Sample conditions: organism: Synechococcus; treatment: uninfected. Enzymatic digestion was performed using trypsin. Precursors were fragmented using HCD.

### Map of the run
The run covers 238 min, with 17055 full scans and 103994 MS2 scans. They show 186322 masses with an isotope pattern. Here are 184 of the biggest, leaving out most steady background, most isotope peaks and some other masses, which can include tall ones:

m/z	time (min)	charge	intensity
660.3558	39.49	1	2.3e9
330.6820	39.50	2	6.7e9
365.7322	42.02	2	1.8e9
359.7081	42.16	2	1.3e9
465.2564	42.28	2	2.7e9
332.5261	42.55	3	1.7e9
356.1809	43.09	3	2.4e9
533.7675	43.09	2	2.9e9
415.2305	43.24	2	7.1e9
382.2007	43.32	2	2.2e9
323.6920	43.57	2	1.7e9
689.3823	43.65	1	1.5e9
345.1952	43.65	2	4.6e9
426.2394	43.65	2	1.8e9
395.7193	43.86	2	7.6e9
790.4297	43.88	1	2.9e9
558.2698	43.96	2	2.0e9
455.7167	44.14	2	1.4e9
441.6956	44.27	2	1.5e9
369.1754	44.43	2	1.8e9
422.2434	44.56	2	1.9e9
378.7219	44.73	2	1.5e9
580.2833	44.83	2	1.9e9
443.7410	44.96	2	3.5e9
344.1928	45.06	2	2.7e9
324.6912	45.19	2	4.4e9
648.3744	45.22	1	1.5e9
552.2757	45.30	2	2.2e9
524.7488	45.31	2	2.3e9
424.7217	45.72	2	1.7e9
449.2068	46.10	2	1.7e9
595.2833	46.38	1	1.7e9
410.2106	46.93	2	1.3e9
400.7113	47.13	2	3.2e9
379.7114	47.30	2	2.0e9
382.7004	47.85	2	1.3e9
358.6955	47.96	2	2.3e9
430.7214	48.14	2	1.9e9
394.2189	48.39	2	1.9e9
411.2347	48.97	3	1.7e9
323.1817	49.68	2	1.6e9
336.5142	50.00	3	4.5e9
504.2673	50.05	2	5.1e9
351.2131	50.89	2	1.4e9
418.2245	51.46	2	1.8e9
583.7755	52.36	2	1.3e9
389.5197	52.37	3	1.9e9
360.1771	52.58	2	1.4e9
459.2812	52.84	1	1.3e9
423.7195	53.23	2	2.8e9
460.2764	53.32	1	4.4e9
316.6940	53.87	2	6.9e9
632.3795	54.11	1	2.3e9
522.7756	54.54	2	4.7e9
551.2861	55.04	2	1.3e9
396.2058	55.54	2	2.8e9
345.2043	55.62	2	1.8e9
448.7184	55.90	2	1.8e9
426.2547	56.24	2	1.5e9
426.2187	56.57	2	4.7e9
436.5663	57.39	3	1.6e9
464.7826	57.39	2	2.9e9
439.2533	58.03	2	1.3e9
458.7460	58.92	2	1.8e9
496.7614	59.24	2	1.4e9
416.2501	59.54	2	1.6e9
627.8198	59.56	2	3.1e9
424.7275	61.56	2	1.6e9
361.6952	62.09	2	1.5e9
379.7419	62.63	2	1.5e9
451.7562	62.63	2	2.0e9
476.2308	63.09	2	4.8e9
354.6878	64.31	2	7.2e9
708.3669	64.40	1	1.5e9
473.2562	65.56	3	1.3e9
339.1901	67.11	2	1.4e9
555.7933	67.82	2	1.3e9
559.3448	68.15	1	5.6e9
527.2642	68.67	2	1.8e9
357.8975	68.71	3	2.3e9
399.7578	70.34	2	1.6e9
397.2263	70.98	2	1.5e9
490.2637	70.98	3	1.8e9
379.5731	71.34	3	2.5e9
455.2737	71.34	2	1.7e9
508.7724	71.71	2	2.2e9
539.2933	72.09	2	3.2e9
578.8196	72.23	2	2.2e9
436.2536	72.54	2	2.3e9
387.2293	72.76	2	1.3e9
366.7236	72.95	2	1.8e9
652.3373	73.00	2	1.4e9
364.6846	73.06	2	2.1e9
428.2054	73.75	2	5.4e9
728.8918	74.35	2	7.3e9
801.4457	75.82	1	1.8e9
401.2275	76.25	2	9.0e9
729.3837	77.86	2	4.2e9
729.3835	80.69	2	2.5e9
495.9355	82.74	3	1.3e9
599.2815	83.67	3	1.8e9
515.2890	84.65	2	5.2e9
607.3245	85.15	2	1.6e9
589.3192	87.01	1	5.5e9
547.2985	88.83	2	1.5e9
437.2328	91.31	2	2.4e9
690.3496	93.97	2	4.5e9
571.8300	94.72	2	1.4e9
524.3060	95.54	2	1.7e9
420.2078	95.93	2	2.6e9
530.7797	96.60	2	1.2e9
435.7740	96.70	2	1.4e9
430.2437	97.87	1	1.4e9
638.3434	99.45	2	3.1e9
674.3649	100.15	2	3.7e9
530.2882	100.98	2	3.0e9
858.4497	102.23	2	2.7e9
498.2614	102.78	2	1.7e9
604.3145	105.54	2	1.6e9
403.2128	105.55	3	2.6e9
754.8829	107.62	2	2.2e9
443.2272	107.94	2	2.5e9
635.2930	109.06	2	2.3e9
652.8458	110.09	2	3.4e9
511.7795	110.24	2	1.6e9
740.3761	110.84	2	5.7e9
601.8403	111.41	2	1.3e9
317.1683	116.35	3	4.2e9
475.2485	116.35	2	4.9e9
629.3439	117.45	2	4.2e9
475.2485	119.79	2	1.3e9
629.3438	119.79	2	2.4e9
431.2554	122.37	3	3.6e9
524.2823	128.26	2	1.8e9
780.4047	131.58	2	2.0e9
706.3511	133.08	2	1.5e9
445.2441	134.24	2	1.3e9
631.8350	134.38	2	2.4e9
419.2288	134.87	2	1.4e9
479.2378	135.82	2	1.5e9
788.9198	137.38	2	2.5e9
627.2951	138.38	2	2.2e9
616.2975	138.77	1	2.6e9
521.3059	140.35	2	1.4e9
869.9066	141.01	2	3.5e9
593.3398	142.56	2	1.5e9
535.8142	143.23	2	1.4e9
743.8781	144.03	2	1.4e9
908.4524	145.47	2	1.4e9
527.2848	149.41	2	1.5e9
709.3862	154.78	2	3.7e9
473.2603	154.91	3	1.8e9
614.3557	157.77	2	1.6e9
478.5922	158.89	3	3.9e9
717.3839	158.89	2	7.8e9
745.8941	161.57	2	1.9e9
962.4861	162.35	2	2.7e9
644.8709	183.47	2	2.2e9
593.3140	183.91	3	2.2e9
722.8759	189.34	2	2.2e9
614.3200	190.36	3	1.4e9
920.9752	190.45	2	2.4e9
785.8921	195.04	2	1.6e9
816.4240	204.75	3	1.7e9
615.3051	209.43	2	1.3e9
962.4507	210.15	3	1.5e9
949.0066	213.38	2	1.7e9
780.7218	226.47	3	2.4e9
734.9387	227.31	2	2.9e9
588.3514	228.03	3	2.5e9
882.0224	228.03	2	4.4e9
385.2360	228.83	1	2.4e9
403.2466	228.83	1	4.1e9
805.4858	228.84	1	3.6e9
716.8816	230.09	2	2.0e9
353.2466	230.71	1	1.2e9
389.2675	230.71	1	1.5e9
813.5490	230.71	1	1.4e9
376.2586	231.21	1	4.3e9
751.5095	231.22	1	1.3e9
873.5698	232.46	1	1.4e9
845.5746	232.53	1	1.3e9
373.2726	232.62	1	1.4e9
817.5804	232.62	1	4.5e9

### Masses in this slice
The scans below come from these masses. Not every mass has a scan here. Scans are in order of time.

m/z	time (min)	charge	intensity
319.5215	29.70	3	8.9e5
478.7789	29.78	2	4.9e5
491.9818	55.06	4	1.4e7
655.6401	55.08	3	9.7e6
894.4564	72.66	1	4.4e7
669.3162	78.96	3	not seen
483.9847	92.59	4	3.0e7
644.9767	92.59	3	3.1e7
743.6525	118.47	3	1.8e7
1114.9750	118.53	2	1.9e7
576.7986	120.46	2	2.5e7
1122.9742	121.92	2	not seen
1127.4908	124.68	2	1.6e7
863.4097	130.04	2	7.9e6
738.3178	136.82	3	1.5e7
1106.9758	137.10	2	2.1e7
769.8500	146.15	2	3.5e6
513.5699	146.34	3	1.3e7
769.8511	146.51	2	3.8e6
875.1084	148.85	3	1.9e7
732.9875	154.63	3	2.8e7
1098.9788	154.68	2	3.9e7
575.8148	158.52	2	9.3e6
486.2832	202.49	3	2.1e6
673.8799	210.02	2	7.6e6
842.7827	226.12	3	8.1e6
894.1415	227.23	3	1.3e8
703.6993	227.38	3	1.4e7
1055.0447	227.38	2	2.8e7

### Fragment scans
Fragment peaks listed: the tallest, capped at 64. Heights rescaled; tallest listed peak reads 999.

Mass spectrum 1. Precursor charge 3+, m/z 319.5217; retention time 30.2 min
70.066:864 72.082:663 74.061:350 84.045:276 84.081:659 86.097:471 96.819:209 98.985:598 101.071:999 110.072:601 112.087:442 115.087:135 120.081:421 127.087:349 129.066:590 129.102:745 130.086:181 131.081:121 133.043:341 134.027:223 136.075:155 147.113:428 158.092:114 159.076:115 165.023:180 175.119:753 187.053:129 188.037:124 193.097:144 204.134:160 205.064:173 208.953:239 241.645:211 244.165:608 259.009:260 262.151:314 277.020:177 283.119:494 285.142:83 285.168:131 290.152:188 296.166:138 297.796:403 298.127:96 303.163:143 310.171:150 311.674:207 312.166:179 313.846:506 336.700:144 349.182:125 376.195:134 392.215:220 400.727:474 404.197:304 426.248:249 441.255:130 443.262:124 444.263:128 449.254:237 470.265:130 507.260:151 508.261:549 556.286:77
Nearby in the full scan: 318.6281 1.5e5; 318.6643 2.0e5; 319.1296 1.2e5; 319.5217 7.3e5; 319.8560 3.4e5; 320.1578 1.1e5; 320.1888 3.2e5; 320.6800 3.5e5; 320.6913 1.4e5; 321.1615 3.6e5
Assigned peaks: 175.119 is y(1), 336.700 is y(6)++, 400.727 is y(7)++, 285.168 is b(2), 441.255 is b(4), 158.092 is y(1)-NH3, 556.286 is y(5)-NH3, 392.215 is y(7)-NH3++, 313.846 is parent-NH3+++, 72.082 is Imm-V, 84.045 is Imm-Q-NH3, 101.071 is Imm-Q, 112.087 is Imm-R-NH3
Top hit: RQVGANRR
Confidence in the match: 99%

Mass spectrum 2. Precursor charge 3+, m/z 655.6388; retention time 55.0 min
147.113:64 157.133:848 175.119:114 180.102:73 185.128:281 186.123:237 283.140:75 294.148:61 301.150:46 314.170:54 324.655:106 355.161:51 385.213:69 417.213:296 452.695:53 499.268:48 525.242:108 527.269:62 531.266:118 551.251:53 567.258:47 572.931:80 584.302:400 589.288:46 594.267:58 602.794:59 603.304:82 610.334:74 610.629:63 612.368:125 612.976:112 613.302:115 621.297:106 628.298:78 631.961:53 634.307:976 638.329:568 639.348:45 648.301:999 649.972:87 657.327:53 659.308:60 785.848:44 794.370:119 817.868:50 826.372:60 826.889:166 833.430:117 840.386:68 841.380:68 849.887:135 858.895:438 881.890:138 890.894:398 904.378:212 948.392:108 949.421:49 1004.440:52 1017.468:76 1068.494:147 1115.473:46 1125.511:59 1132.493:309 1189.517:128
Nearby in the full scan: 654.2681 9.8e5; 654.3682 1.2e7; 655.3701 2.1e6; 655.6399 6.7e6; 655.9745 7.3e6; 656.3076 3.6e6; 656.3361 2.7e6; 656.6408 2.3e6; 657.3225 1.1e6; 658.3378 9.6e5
Assigned peaks: 147.113 is y(1), 294.148 is y(2), 551.251 is y(4), 648.301 is y(5), 324.655 is y(5)++, 417.213 is y(7)++, 531.266 is y(9)++, 826.372 is y(14)++, 890.894 is y(15)++, 594.267 is y(15)+++, 631.961 is y(16)+++, 185.128 is b(2), 314.170 is b(3), 904.378 is b(8), 452.695 is b(8)++, 1017.468 is b(9), 1132.493 is b(10), 1189.517 is b(11), 659.308 is b(12)++, 584.302 is y(5)-CH4SO, 385.213 is y(7)-CH4SO++, 499.268 is y(9)-CH4SO++, 794.370 is y(14)-CH4SO++, 817.868 is y(14)-NH3++, 858.895 is y(15)-CH4SO++, 881.890 is y(15)-H2O++, 610.334 is b(6)-CH4SO, 840.386 is b(8)-CH4SO, 1068.494 is b(10)-CH4SO, 1115.473 is b(10)-NH3, 1125.511 is b(11)-CH4SO, 157.133 is a(2), 634.307 is parent-CH4SO+++, 186.123 is internal-GK, 301.150 is internal-DGK, 355.161 is internal-PEQ
Top hit: AIEM(+15.99)GRDDLDGKPEQM(+15.99)K
Confidence in the match: 99%

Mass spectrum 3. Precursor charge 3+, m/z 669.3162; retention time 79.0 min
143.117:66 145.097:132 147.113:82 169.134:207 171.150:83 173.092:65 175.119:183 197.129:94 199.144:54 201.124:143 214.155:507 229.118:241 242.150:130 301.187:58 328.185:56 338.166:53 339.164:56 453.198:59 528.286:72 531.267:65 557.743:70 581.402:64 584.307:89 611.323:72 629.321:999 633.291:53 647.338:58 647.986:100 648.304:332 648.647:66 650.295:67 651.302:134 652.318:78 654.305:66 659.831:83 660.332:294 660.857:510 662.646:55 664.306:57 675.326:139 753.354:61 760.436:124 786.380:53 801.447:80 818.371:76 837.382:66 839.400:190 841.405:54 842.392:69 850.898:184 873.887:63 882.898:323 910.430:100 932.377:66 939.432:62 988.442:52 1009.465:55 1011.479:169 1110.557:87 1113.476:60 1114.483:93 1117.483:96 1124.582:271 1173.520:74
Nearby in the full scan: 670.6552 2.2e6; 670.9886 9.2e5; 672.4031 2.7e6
Assigned peaks: 147.113 is y(1), 648.304 is y(5), 531.267 is y(9)++, 818.371 is y(14)++, 882.898 is y(15)++, 939.432 is y(16)++, 242.150 is b(2), 1173.520 is b(10), 584.307 is y(5)-CH4SO, 786.380 is y(14)-CH4SO++, 850.898 is y(15)-CH4SO++, 873.887 is y(15)-H2O++, 214.155 is a(2), 647.986 is parent-CH4SO+++
Top hit: (+57.02)-AIEMGRDDLDGKPEQM(+15.99)K
Confidence in the match: 35%
Could also be: another sequence or form (prob. 65%)

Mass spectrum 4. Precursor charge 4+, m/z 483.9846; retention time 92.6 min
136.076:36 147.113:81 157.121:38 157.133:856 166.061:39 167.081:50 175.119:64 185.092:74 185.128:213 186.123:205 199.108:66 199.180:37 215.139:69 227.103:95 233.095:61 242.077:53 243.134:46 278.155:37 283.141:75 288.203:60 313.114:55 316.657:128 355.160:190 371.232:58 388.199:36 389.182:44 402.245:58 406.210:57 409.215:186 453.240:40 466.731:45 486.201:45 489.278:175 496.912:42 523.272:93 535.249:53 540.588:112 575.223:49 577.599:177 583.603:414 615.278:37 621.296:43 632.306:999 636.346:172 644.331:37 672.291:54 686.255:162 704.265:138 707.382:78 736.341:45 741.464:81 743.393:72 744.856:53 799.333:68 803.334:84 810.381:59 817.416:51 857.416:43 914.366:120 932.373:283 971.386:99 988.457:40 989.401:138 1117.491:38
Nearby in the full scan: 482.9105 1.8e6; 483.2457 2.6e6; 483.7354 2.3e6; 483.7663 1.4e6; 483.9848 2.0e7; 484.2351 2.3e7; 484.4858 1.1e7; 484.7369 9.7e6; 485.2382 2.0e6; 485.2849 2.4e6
Against scan 2, this peptide measures about 31.99 Da lighter. Recurring here: that scan's b(2) and y(1). Shifted by that mass, divided by the ion's charge: scan 2's y(14)++ to 810.381, y(15)+++ to 583.603, y(16)+++ to 621.296.
Assigned peaks: 147.113 is y(1), 278.155 is y(2), 406.210 is y(3), 535.249 is y(4), 632.306 is y(5), 316.657 is y(5)++, 817.416 is y(7), 409.215 is y(7)++, 466.731 is y(8)++, 523.272 is y(9)++, 744.856 is y(13)++, 496.912 is y(13)+++, 810.381 is y(14)++, 540.588 is y(14)+++, 583.603 is y(15)+++, 621.296 is y(16)+++, 185.128 is b(2), 388.199 is y(3)-H2O, 389.182 is y(3)-NH3, 615.278 is y(5)-NH3, 736.341 is y(13)-NH3++, 157.133 is a(2), 186.123 is internal-GK, 199.108 is internal-PE-CO, 215.139 is internal-IE-CO, 227.103 is internal-PE, 243.134 is internal-IE, 355.160 is internal-PEQ, 486.201 is internal-PEQM
Top hit: AIEMGRDDLDGKPEQMK
Confidence in the match: 99%

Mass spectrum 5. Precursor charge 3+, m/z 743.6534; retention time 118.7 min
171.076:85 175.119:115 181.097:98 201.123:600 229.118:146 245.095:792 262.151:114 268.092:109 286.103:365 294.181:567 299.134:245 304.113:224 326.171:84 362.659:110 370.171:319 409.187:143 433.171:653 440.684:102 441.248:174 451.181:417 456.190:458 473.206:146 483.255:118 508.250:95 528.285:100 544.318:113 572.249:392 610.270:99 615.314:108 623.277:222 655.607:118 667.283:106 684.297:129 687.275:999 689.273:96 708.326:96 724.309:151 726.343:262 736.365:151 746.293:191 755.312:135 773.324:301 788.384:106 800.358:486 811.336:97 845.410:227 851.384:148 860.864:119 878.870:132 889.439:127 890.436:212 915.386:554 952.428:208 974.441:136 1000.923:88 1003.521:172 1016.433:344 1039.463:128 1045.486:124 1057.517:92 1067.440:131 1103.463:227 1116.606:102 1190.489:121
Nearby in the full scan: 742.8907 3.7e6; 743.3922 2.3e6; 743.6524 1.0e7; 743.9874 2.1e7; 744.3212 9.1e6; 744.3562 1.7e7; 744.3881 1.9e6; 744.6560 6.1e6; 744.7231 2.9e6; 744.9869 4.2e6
Assigned peaks: 175.119 is y(1), 262.151 is y(2), 409.187 is y(3), 572.249 is y(4), 687.275 is y(5), 800.358 is y(6), 915.386 is y(7), 1016.433 is y(8), 1103.463 is y(9), 1190.489 is y(10), 773.324 is y(15)++, 878.870 is y(17)++, 1000.923 is y(19)++, 229.118 is b(2), 326.171 is b(3), 473.206 is b(4), 684.297 is b(6), 952.428 is b(10), 1039.463 is b(11), 508.250 is y(4)-CH4SO, 623.277 is y(5)-CH4SO, 736.365 is y(6)-CH4SO, 851.384 is y(7)-CH4SO, 667.283 is b(6)-NH3, 201.123 is a(2), 286.103 is internal-STD-H2O, 304.113 is internal-STD, 456.190 is internal-PM(+15.99)PN
Top hit: DLPM(+15.99)PNPGGGSSSTDIDYM(+15.99)SR
Confidence in the match: 99%

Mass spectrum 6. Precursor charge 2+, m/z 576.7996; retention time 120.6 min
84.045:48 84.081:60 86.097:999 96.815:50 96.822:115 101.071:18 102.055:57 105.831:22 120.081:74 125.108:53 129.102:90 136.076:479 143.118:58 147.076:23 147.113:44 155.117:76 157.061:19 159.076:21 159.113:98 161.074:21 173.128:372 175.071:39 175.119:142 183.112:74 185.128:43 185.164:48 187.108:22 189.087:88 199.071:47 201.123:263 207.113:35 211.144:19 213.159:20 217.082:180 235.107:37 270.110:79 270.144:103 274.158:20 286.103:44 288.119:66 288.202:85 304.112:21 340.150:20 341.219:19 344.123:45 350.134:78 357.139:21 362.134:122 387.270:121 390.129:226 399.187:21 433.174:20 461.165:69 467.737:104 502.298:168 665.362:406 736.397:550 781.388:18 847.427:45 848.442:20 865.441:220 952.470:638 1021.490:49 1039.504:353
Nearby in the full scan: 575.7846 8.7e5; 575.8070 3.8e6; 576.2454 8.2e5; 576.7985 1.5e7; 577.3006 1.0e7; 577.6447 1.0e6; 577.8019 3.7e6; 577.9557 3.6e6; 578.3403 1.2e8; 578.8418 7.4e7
Assigned peaks: 175.119 is y(1), 288.202 is y(2), 387.270 is y(3), 502.298 is y(4), 665.362 is y(5), 736.397 is y(6), 865.441 is y(7), 952.470 is y(8), 1039.504 is y(9), 201.123 is b(2), 847.427 is y(7)-H2O, 467.737 is y(8)-H2O++, 1021.490 is y(9)-H2O, 183.112 is b(2)-H2O, 270.144 is b(3)-H2O, 399.187 is b(4)-H2O, 173.128 is a(2), 147.076 is internal-SS-CO, 157.061 is internal-SS-H2O, 175.071 is internal-SS, 185.164 is internal-VL-CO, 189.087 is internal-SE-CO, 199.071 is internal-SE-H2O, 207.113 is internal-AY-CO, 213.159 is internal-VL, 217.082 is internal-SE, 235.107 is internal-AY, 270.110 is internal-SEA-H2O, 286.103 is internal-SSE-H2O, 288.119 is internal-SEA, 304.112 is internal-SSE, 350.134 is internal-AYD, 84.045 is Imm-E-H2O, 86.097 is Imm-L/I, 102.055 is Imm-E, 136.076 is Imm-Y
Top hit: LSSEAYDVLR
Confidence in the match: 99%

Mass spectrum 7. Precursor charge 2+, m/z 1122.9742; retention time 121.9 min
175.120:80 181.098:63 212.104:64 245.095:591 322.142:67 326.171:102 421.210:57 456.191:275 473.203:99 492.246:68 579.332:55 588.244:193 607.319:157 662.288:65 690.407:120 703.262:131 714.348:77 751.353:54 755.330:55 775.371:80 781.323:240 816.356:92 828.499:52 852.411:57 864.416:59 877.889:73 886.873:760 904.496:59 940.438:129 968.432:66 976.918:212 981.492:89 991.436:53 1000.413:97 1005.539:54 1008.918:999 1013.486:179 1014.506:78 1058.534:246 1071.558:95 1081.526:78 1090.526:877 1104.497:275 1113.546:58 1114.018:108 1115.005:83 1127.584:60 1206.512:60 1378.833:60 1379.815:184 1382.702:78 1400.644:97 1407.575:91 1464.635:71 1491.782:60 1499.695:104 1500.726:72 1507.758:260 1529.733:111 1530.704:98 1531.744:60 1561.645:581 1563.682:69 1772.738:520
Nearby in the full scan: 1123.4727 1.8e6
Compared with scan 5, this peptide measures about 16.00 Da heavier. The peaks in common include that scan's b(3), b(4) and y(1). Moved by the same mass, divided by the ion's charge: scan 5's y(4) to 588.244, y(6) to 816.356, y(15)++ to 781.323, y(17)++ to 886.873, y(19)++ to 1008.918.
Assigned peaks: 175.120 is y(1), 588.244 is y(4), 816.356 is y(6), 1407.575 is y(13), 1561.645 is y(15), 781.323 is y(15)++, 1772.738 is y(17), 886.873 is y(17)++, 1008.918 is y(19)++, 326.171 is b(3), 473.203 is b(4), 976.918 is y(19)-CH4SO++, 1000.413 is y(19)-NH3++, 212.104 is internal-PGG, 456.191 is internal-PM(+15.99)PN
Top hit: DLPM(+15.99)PNPGGGSSSTDIDYM(+31.99)SR
Confidence in the match: 85%
Could also be: another sequence or form (prob. 15%)

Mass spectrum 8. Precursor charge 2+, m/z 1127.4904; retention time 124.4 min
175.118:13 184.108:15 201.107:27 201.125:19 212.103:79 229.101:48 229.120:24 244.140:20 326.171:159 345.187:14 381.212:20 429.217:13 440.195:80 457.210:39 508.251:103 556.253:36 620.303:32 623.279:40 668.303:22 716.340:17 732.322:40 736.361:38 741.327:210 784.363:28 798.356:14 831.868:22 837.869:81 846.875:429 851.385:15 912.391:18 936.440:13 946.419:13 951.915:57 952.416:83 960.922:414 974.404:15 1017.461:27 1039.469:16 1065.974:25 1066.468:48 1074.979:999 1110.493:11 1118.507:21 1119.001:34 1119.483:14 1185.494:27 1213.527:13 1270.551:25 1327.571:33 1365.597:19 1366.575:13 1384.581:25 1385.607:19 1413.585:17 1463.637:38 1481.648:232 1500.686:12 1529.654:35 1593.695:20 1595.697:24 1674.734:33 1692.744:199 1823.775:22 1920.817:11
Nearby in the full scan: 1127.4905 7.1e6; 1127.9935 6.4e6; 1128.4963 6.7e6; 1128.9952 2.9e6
Assigned peaks: -
Top hit: no reliable match

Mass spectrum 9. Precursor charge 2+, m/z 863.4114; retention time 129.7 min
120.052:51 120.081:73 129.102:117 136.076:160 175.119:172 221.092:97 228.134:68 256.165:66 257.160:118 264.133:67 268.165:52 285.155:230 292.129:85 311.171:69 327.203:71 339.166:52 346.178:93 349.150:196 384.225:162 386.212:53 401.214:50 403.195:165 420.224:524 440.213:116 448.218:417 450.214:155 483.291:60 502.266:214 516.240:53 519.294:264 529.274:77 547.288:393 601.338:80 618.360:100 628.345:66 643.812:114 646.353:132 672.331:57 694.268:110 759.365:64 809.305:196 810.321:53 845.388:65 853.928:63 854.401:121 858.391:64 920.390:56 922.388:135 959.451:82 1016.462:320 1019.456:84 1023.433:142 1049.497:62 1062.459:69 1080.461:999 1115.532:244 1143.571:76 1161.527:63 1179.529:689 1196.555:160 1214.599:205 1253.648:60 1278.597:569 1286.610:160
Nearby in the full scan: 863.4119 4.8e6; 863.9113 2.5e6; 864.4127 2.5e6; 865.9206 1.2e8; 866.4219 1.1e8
Assigned peaks: 175.119 is y(1), 450.214 is y(4), 809.305 is y(7), 922.388 is y(8), 1023.433 is y(9), 1080.461 is y(10), 1179.529 is y(11), 1278.597 is y(12), 221.092 is b(2), 292.129 is b(3), 349.150 is b(4), 448.218 is b(5), 547.288 is b(6), 646.353 is b(7), 386.212 is y(4)-CH4SO, 858.391 is y(8)-CH4SO, 1016.462 is y(10)-CH4SO, 1062.459 is y(10)-H2O, 1115.532 is y(11)-CH4SO, 1161.527 is y(11)-H2O, 1214.599 is y(12)-CH4SO, 529.274 is b(6)-H2O, 628.345 is b(7)-H2O, 1143.571 is b(12)-H2O, 264.133 is a(3), 420.224 is a(5), 519.294 is a(6), 618.360 is a(7), 854.401 is parent-H2O++, 228.134 is internal-AGV, 256.165 is internal-GVV, 285.155 is internal-GAGV, 327.203 is internal-AGVV, 136.076 is Imm-Y
Top hit: YGAGVVVGTIDEDGM(+15.99)AR
Confidence in the match: 99%

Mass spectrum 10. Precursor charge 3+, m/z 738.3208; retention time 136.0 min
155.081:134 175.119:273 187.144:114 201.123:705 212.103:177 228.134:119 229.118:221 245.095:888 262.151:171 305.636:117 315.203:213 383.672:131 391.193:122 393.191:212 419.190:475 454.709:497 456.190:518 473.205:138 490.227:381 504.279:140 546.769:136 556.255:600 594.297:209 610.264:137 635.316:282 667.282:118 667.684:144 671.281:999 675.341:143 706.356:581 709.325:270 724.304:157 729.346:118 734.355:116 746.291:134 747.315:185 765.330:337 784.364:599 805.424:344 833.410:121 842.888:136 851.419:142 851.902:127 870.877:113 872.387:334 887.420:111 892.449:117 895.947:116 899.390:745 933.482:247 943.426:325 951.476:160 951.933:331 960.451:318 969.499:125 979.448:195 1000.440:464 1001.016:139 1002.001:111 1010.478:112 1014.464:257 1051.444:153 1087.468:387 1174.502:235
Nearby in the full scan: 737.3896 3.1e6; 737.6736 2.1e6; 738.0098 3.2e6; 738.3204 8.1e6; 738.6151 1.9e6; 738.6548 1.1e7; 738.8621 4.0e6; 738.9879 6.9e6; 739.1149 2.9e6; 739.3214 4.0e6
Compared with scan 5, this peptide measures about 16.00 Da lighter. The peaks in common include scan 5's b(2), b(4), y(1) and y(2). Shifted by that mass: that scan's y(3) to 393.191, y(4) to 556.255, y(5) to 671.281, y(6) to 784.364, y(7) to 899.390.
Assigned peaks: 175.119 is y(1), 262.151 is y(2), 393.191 is y(3), 556.255 is y(4), 671.281 is y(5), 784.364 is y(6), 899.390 is y(7), 1000.440 is y(8), 1087.468 is y(9), 1174.502 is y(10), 765.330 is y(15)++, 870.877 is y(17)++, 229.118 is b(2), 473.205 is b(4), 201.123 is a(2), 212.103 is internal-PGG, 456.190 is internal-PM(+15.99)PN, 610.264 is internal-PM(+15.99)PNPG
Top hit: DLPM(+15.99)PNPGGGSSSTDIDYMSR
Confidence in the match: 99%
Likely co-fragmented peptide: QQLINTHQTHGTDTGSAEVQVAMLSER, charge 4, m/z 738.61; its peaks: 391.193 is y(3), 504.279 is y(4), 635.316 is y(5), 706.356 is y(6), 805.424 is y(7), 933.482 is y(8)

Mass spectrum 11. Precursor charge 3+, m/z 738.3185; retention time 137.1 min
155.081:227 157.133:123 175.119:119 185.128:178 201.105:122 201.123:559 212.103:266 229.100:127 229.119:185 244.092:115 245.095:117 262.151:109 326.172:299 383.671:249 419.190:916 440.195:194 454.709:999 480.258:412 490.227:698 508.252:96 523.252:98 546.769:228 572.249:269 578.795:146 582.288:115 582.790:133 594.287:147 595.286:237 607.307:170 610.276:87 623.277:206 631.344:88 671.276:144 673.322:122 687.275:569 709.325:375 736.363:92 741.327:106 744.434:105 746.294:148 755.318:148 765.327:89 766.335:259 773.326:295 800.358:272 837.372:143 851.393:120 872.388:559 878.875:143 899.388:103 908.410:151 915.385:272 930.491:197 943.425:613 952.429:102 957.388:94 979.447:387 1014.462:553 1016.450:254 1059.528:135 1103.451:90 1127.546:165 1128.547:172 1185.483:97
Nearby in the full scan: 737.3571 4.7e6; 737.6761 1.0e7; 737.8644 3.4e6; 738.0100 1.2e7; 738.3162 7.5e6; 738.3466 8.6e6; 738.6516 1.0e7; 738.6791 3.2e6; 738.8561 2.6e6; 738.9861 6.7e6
Same precursor as scan 10. A modification may sit on another residue here, which would move the fragments between the two sites. Shared peaks include scan 10's b(2), y(1) and y(2).
Assigned peaks: 175.119 is y(1), 262.151 is y(2), 572.249 is y(4), 687.275 is y(5), 800.358 is y(6), 915.385 is y(7), 773.326 is y(15)++, 878.875 is y(17)++, 229.119 is b(2), 326.172 is b(3), 508.252 is y(4)-CH4SO, 623.277 is y(5)-CH4SO, 736.363 is y(6)-CH4SO, 851.393 is y(7)-CH4SO, 952.429 is y(8)-CH4SO, 741.327 is y(15)-CH4SO++, 201.123 is a(2), 212.103 is internal-PGG, 440.195 is internal-PMPN
Top hit: DLPMPNPGGGSSSTDIDYM(+15.99)SR
Confidence in the match: 99%

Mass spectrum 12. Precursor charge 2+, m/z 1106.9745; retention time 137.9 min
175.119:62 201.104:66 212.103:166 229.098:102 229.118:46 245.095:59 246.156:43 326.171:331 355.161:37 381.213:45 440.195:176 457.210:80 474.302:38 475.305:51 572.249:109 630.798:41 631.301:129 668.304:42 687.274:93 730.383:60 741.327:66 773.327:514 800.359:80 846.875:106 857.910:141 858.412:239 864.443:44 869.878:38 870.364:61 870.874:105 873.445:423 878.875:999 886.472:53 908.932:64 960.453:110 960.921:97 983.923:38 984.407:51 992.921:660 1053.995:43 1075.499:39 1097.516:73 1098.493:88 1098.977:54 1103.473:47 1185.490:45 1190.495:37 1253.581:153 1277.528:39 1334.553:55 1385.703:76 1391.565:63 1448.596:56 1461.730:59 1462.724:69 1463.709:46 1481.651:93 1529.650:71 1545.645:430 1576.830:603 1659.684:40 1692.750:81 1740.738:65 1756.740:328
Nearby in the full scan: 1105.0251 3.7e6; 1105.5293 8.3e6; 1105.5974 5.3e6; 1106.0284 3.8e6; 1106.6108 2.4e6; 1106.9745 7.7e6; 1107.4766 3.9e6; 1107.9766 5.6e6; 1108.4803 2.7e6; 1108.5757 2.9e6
The same neutral mass as scan 11, at another charge. The peaks in common include that scan's b(2), b(3), y(1), y(4), y(5), y(6), y(15)++ and y(17)++.
Assigned peaks: 175.119 is y(1), 572.249 is y(4), 687.274 is y(5), 800.359 is y(6), 1103.473 is y(9), 1190.495 is y(10), 1277.528 is y(11), 1334.553 is y(12), 1391.565 is y(13), 1448.596 is y(14), 1545.645 is y(15), 773.327 is y(15)++, 1659.684 is y(16), 1756.740 is y(17), 878.875 is y(17)++, 992.921 is y(19)++, 229.118 is b(2), 326.171 is b(3), 457.210 is b(4), 668.304 is b(6), 1481.651 is y(15)-CH4SO, 741.327 is y(15)-CH4SO++, 1692.750 is y(17)-CH4SO, 846.875 is y(17)-CH4SO++, 870.364 is y(17)-NH3++, 960.921 is y(19)-CH4SO++, 983.923 is y(19)-H2O++, 984.407 is y(19)-NH3++, 201.104 is internal-PM-CO, 212.103 is internal-PN, 229.098 is internal-PM, 440.195 is internal-PMPN
Top hit: DLPMPNPGGGSSSTDIDYM(+15.99)SR
Confidence in the match: 99%

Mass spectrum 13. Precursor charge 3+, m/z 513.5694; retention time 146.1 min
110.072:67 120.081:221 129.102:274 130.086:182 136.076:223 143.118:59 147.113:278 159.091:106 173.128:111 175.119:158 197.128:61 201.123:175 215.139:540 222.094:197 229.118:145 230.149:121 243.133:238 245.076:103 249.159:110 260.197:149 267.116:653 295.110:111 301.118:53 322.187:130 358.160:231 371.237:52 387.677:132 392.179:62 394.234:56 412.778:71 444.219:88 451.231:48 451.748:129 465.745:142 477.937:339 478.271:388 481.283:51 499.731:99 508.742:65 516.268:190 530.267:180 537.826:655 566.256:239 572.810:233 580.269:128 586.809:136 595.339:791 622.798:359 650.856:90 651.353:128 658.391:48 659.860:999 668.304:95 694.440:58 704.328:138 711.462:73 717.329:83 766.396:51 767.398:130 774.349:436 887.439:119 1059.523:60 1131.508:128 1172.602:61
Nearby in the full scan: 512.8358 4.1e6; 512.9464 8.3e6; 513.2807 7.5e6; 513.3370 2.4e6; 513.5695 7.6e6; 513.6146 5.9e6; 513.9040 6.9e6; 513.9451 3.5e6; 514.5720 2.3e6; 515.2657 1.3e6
Assigned peaks: 175.119 is y(1), 322.187 is y(2), 451.231 is y(3), 580.269 is y(4), 717.329 is y(5), 774.349 is y(6), 387.677 is y(6)++, 887.439 is y(7), 444.219 is y(7)++, 508.742 is y(8)++, 1131.508 is y(9), 566.256 is y(9)++, 622.798 is y(10)++, 704.328 is y(11)++, 295.110 is b(2), 267.116 is a(2), 358.160 is internal-LDE, 392.179 is internal-YLD, 110.072 is Imm-H, 120.081 is Imm-F, 136.076 is Imm-Y
Top hit: MYLDEIGHEEFR
Confidence in the match: 99%

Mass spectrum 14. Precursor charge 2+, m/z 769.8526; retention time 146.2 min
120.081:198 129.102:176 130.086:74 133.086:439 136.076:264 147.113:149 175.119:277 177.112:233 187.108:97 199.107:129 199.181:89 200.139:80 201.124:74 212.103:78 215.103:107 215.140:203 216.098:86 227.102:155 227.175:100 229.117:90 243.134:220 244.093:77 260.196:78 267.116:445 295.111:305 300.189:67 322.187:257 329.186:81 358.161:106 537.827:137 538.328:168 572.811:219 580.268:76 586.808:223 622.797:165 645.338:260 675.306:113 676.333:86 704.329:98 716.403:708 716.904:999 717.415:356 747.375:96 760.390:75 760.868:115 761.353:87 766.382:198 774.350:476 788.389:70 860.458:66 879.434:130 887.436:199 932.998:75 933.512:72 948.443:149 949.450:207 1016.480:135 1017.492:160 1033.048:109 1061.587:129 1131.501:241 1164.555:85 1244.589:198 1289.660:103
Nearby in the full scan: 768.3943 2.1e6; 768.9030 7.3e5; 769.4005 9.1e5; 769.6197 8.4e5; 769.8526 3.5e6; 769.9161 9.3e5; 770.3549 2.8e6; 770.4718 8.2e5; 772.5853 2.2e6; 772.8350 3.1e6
Same neutral mass as scan 13, in a different charge state and at about the same time. The peaks in common include scan 13's y(1), y(2), y(4), y(6), y(7), y(9), y(10)++ and y(11)++.
Assigned peaks: 175.119 is y(1), 322.187 is y(2), 580.268 is y(4), 774.350 is y(6), 887.436 is y(7), 1016.480 is y(8), 1131.501 is y(9), 1244.589 is y(10), 622.797 is y(10)++, 704.329 is y(11)++, 295.111 is b(2), 267.116 is a(2), 358.161 is internal-LDE, 120.081 is Imm-F, 136.076 is Imm-Y, 1017.492 is y(8) M+1
Top hit: MYLDEIGHEEFR
Confidence in the match: 99%

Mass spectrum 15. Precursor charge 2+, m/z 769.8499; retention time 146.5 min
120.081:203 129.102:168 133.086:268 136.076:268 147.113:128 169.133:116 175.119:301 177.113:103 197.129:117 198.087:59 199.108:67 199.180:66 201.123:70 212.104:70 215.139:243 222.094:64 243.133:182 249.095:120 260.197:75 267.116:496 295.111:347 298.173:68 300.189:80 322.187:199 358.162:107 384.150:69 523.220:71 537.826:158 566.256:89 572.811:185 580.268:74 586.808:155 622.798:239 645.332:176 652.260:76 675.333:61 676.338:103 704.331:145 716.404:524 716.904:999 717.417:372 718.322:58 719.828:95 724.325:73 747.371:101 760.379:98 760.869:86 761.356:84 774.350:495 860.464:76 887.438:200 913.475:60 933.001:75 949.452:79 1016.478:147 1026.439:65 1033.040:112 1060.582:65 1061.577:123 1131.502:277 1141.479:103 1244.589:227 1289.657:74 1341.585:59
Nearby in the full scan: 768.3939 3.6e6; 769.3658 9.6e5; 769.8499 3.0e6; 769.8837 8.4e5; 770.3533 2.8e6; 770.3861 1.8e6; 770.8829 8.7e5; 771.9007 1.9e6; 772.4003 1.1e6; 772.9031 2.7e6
The same neutral mass as scan 13, at another charge and at about the same time. The peaks in common include scan 13's y(2), y(4), y(6), y(7), y(9), y(9)++, y(10)++ and y(11)++.
Assigned peaks: 175.119 is y(1), 322.187 is y(2), 580.268 is y(4), 774.350 is y(6), 887.438 is y(7), 1016.478 is y(8), 1131.502 is y(9), 566.256 is y(9)++, 1244.589 is y(10), 622.798 is y(10)++, 704.331 is y(11)++, 295.111 is b(2), 523.220 is b(4), 652.260 is b(5), 267.116 is a(2), 358.162 is internal-LDE, 120.081 is Imm-F, 136.076 is Imm-Y
Top hit: MYLDEIGHEEFR
Confidence in the match: 99%

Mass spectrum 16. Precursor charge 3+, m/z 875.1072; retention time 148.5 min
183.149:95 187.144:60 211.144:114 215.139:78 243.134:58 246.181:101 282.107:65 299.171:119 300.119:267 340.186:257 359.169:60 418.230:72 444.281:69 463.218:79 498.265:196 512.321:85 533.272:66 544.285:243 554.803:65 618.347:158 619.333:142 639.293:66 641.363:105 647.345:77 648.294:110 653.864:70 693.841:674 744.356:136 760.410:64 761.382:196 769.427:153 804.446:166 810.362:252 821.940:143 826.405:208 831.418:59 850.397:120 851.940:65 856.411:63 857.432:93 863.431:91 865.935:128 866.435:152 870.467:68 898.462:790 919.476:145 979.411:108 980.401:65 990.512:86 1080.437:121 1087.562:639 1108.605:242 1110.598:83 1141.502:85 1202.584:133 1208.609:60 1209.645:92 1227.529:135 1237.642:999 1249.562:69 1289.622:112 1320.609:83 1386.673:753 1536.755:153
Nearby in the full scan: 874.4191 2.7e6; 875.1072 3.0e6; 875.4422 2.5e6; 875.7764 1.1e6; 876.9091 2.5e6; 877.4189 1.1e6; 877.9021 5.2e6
Assigned peaks: 246.181 is y(2), 418.230 is y(4), 618.347 is y(6), 804.446 is y(8), 919.476 is y(9), 990.512 is y(10), 1087.562 is y(11), 544.285 is y(11)++, 1202.584 is y(12), 1289.622 is y(13), 1386.673 is y(14), 693.841 is y(14)++, 863.431 is y(17)++, 512.321 is b(4), 641.363 is b(5), 769.427 is b(6), 898.462 is b(7), 498.265 is b(8)++, 1108.605 is b(9), 554.803 is b(9)++, 1237.642 is b(10), 1536.755 is b(13), 870.467 is a(7), 1209.645 is a(10), 183.149 is internal-PL-CO, 211.144 is internal-PL, 215.139 is internal-EI-CO, 243.134 is internal-EI, 282.107 is internal-PSD-H2O, 300.119 is internal-PSD, 340.186 is internal-EPL
Top hit: LREIEQEPLEPSDPADSVSLGDVK
Confidence in the match: 99%

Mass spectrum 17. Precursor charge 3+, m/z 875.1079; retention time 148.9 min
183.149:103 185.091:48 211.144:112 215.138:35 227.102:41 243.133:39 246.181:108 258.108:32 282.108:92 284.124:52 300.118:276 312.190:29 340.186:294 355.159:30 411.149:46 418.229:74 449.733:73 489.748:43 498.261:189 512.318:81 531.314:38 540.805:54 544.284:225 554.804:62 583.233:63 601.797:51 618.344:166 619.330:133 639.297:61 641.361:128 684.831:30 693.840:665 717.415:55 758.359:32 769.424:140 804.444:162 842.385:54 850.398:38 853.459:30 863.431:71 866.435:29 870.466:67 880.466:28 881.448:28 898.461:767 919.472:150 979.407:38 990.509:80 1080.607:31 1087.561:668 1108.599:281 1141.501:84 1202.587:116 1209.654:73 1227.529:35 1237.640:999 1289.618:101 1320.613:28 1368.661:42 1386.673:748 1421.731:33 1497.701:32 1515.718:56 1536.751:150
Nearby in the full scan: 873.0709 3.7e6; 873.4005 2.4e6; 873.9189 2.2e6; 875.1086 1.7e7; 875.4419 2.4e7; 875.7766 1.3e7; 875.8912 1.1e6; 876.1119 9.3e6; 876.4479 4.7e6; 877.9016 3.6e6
The same precursor as scan 16 and at about the same time. The peaks in common include scan 16's y(10), y(11), y(11)++, y(12), y(13), y(14), y(14)++ and y(17)++.
Assigned peaks: 246.181 is y(2), 418.229 is y(4), 531.314 is y(5), 618.344 is y(6), 717.415 is y(7), 804.444 is y(8), 919.472 is y(9), 990.509 is y(10), 1087.561 is y(11), 544.284 is y(11)++, 1202.587 is y(12), 601.797 is y(12)++, 1289.618 is y(13), 1386.673 is y(14), 693.840 is y(14)++, 1515.718 is y(15), 758.359 is y(15)++, 863.431 is y(17)++, 512.318 is b(4), 641.361 is b(5), 769.424 is b(6), 898.461 is b(7), 449.733 is b(7)++, 498.261 is b(8)++, 1108.599 is b(9), 554.804 is b(9)++, 1237.640 is b(10), 619.330 is b(10)++, 1421.731 is b(12), 1536.751 is b(13), 1368.661 is y(14)-H2O, 684.831 is y(14)-H2O++, 1497.701 is y(15)-H2O, 489.748 is b(8)-NH3++, 870.466 is a(7), 1080.607 is a(9), 183.149 is internal-PL-CO, 185.091 is internal-PS, 211.144 is internal-PL, 215.138 is internal-EI-CO, 227.102 is internal-EP, 243.133 is internal-EI, 258.108 is internal-EQ, 282.108 is internal-PSD-H2O, 284.124 is internal-DPA, 300.118 is internal-PSD, 340.186 is internal-EPL, 355.159 is internal-QEP, 583.233 is internal-PSDPAD, 639.297 is internal-PLEPSD
Top hit: LREIEQEPLEPSDPADSVSLGDVK
Confidence in the match: 99%

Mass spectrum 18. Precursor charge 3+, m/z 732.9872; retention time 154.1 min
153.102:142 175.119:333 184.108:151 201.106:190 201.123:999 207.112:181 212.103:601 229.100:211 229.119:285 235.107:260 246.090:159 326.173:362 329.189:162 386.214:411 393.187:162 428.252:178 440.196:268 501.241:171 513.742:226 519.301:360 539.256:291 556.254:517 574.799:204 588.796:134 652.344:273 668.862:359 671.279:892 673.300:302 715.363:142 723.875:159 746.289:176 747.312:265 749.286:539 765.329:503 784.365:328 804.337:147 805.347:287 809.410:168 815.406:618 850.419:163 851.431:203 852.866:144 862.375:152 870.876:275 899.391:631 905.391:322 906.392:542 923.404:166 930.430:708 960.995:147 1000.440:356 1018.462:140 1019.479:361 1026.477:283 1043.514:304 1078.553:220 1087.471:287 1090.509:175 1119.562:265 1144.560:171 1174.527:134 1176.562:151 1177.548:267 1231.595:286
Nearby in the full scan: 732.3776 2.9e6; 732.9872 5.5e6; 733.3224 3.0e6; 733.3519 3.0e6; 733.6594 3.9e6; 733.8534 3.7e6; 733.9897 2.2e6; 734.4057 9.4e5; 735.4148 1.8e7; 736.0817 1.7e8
Relative to scan 11, the neutral mass is about 15.99 Da lighter. Shared peaks include that scan's b(2), b(3) and y(1). Shifted by that mass, divided by the ion's charge: that scan's y(4) to 556.254, y(5) to 671.279, y(6) to 784.365, y(7) to 899.391, y(15)++ to 765.329.
Assigned peaks: 175.119 is y(1), 393.187 is y(3), 556.254 is y(4), 671.279 is y(5), 784.365 is y(6), 899.391 is y(7), 1000.440 is y(8), 1087.471 is y(9), 765.329 is y(15)++, 870.876 is y(17)++, 229.119 is b(2), 326.173 is b(3), 805.347 is b(8)-NH3, 862.375 is b(9)-NH3, 201.123 is a(2), 212.103 is internal-PGG, 440.196 is internal-PMPN
Top hit: DLPMPNPGGGSSSTDIDYMSR
Confidence in the match: 99%

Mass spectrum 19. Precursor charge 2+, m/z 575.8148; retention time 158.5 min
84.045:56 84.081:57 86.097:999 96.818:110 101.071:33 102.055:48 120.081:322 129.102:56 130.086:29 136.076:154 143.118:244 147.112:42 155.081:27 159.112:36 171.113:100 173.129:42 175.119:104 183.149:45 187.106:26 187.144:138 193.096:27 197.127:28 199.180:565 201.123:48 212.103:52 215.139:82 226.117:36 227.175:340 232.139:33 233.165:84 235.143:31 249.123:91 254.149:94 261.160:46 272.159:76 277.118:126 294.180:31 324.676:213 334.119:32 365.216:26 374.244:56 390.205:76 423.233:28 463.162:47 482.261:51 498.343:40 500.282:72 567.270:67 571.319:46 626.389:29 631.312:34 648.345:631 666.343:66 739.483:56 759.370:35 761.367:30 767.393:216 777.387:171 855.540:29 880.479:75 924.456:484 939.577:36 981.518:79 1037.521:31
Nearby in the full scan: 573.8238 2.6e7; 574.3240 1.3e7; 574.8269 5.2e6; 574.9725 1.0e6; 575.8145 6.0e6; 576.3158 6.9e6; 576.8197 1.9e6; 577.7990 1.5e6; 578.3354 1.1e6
Assigned peaks: 175.119 is y(1), 423.233 is y(3), 648.345 is y(5), 324.676 is y(5)++, 777.387 is y(6), 924.456 is y(7), 227.175 is b(2), 374.244 is b(3), 759.370 is y(6)-H2O, 199.180 is a(2), 226.117 is internal-PQ, 233.165 is internal-LF-CO, 249.123 is internal-FT, 261.160 is internal-LF, 277.118 is internal-FE, 390.205 is internal-LFE, 84.045 is Imm-E-H2O, 86.097 is Imm-L/I, 101.071 is Imm-Q, 102.055 is Imm-E, 120.081 is Imm-F
Top hit: LLFEPQFTR
Confidence in the match: 99%

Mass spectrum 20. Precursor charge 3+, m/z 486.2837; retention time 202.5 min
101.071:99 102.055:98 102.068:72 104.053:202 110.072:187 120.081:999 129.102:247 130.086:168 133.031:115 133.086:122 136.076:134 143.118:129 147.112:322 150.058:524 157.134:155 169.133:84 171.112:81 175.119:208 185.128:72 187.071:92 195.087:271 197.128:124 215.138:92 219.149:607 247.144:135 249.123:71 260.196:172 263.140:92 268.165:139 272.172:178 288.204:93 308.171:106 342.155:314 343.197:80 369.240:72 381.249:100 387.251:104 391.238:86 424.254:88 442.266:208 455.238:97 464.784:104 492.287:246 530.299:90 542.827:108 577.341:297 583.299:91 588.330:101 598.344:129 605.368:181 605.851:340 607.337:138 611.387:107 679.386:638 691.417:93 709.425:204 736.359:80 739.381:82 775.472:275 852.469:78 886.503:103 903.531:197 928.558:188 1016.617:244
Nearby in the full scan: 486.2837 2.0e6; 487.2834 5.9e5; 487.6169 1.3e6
Assigned peaks: 147.112 is y(1), 260.196 is y(2), 391.238 is y(3), 492.287 is y(4), 605.368 is y(5), 775.472 is y(7), 903.531 is y(8), 1016.617 is y(9), 577.341 is y(10)++, 605.851 is y(11)++, 679.386 is y(12)++, 247.144 is b(2), 739.381 is b(7), 852.469 is b(8), 129.102 is y(1)-H2O, 130.086 is y(1)-NH3, 886.503 is y(8)-NH3, 219.149 is a(2), 143.118 is internal-GL-CO, 171.112 is internal-GL, 195.087 is internal-GH, 197.128 is internal-LT-H2O, 215.138 is internal-LT, 308.171 is internal-GHL, 342.155 is internal-FGH, 455.238 is internal-FGHL, 101.071 is Imm-Q, 104.053 is Imm-M, 110.072 is Imm-H, 120.081 is Imm-F
Top hit: VFGHLQGLLTMIK
Confidence in the match: 99%

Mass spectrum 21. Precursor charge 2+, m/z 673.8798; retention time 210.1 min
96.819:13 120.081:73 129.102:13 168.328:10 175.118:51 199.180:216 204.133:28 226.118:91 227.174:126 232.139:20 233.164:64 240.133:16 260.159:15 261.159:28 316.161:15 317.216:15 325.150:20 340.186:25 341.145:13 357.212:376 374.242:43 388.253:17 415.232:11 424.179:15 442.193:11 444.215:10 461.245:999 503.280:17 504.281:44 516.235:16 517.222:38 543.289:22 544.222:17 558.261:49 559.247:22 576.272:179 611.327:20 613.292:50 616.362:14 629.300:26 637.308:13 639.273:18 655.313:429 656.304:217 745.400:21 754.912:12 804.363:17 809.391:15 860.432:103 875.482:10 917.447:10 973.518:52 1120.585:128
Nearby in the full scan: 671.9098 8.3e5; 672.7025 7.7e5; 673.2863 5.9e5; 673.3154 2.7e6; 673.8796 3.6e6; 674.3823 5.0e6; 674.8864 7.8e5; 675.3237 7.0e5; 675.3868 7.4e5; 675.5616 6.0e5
Assigned peaks: 204.133 is y(2), 317.216 is y(3), 388.253 is y(4), 503.280 is y(5), 616.362 is y(6), 745.400 is y(7), 860.432 is y(8), 973.518 is y(9), 1120.585 is y(10), 227.174 is b(2), 374.242 is b(3), 129.102 is y(1)-H2O, 199.180 is a(2), 120.081 is Imm-F
Top hit: IIFIDELDAIGK
Confidence in the match: 99%

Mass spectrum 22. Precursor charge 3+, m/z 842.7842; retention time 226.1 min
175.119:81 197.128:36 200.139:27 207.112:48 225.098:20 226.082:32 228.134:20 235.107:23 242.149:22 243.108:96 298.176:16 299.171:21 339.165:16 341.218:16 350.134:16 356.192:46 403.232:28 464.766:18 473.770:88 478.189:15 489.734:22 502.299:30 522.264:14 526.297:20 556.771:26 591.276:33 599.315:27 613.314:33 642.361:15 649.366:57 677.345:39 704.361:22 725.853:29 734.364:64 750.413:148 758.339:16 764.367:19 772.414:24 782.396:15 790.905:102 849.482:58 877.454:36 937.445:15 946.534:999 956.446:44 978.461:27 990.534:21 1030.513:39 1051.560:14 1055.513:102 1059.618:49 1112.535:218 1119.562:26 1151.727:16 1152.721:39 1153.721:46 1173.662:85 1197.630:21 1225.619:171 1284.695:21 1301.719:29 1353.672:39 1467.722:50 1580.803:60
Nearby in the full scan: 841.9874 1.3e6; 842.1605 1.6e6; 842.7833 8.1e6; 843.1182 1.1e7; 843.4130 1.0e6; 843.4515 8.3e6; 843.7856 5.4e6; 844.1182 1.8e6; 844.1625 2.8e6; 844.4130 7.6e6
Assigned peaks: 175.119 is y(1), 403.232 is y(3), 502.299 is y(4), 649.366 is y(5), 750.413 is y(6), 849.482 is y(7), 946.534 is y(8), 473.770 is y(8)++, 1059.618 is y(9), 1173.662 is y(10), 1301.719 is y(11), 235.107 is b(2), 350.134 is b(3), 478.189 is b(4), 591.276 is b(5), 704.361 is b(6), 956.446 is b(8), 1055.513 is b(9), 1112.535 is b(10), 556.771 is b(10)++, 1225.619 is b(11), 613.314 is b(11)++, 1353.672 is b(12), 677.345 is b(12)++, 1467.722 is b(13), 734.364 is b(13)++, 1580.803 is b(14), 790.905 is b(14)++, 464.766 is y(8)-H2O++, 1284.695 is y(11)-NH3, 642.361 is y(11)-H2O++, 725.853 is b(13)-NH3++, 782.396 is b(14)-NH3++, 207.112 is a(2), 1197.630 is a(11), 197.128 is internal-PV, 200.139 is internal-NL-CO, 228.134 is internal-NL, 242.149 is internal-QL, 243.108 is internal-QN, 298.176 is internal-PVT, 299.171 is internal-GIQ, 356.192 is internal-IQN
Top hit: AYDQLIHDVGIQNLPVTFVLDR
Confidence in the match: 99%

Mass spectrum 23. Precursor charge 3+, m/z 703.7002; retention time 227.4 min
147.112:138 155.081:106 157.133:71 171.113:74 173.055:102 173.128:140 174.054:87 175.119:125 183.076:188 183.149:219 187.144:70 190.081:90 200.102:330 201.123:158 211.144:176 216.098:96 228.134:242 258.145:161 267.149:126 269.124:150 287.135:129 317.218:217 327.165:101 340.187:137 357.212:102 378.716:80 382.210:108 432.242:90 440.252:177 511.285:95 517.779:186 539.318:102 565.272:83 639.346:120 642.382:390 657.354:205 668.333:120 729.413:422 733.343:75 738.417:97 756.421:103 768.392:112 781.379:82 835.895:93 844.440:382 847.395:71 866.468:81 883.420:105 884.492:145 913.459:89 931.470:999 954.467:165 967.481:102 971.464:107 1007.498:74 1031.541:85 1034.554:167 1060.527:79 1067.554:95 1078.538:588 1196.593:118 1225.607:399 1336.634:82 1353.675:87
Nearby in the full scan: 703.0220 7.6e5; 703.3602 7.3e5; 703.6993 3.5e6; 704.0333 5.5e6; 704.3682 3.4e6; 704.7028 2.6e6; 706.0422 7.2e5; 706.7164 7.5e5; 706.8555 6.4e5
Assigned peaks: 147.112 is y(1), 317.218 is y(3), 432.242 is y(4), 642.382 is y(6), 729.413 is y(7), 844.440 is y(8), 931.470 is y(9), 1078.538 is y(10), 1225.607 is y(11), 1353.675 is y(12), 200.102 is b(2), 287.135 is b(3), 657.354 is b(7), 756.421 is b(8), 1031.541 is b(10), 913.459 is y(9)-H2O, 1060.527 is y(10)-H2O, 1336.634 is y(12)-NH3, 668.333 is y(12)-H2O++, 183.076 is b(2)-NH3, 269.124 is b(3)-H2O, 382.210 is b(4)-H2O, 639.346 is b(7)-H2O, 738.417 is b(8)-H2O, 866.468 is b(9)-H2O, 171.113 is internal-GL, 173.055 is internal-DG, 173.128 is internal-SI-CO, 183.149 is internal-PL-CO, 201.123 is internal-SI, 211.144 is internal-PL, 216.098 is internal-QS, 228.134 is internal-VQ, 258.145 is internal-ISG, 357.212 is internal-SGLV
Top hit: AQSISGLVQFFSDSPLDGLK
Confidence in the match: 99%

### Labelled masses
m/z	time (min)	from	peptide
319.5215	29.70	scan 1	RQVGANRR
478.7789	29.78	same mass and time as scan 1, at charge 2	RQVGANRR
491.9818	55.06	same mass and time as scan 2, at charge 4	AIEM(+15.99)GRDDLDGKPEQM(+15.99)K
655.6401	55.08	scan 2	AIEM(+15.99)GRDDLDGKPEQM(+15.99)K
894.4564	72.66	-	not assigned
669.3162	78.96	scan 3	(+57.02)-AIEMGRDDLDGKPEQM(+15.99)K (only a guess)
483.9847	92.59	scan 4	AIEMGRDDLDGKPEQMK
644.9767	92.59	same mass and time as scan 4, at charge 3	AIEMGRDDLDGKPEQMK
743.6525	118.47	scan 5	DLPM(+15.99)PNPGGGSSSTDIDYM(+15.99)SR
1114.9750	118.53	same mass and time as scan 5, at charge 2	DLPM(+15.99)PNPGGGSSSTDIDYM(+15.99)SR
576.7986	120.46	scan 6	LSSEAYDVLR
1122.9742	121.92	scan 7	DLPM(+15.99)PNPGGGSSSTDIDYM(+31.99)SR
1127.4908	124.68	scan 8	not assigned
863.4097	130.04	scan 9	YGAGVVVGTIDEDGM(+15.99)AR
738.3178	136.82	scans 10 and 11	DLPMPNPGGGSSSTDIDYM(+15.99)SR
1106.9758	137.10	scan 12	DLPMPNPGGGSSSTDIDYM(+15.99)SR
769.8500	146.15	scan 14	MYLDEIGHEEFR
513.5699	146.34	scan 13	MYLDEIGHEEFR
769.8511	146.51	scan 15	MYLDEIGHEEFR
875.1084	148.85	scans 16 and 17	LREIEQEPLEPSDPADSVSLGDVK
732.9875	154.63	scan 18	DLPMPNPGGGSSSTDIDYMSR
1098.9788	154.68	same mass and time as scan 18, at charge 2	DLPMPNPGGGSSSTDIDYMSR
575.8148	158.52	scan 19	LLFEPQFTR
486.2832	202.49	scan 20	VFGHLQGLLTMIK
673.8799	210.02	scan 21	IIFIDELDAIGK
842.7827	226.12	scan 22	AYDQLIHDVGIQNLPVTFVLDR
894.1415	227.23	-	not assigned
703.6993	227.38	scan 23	AQSISGLVQFFSDSPLDGLK
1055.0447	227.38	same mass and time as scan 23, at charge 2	AQSISGLVQFFSDSPLDGLK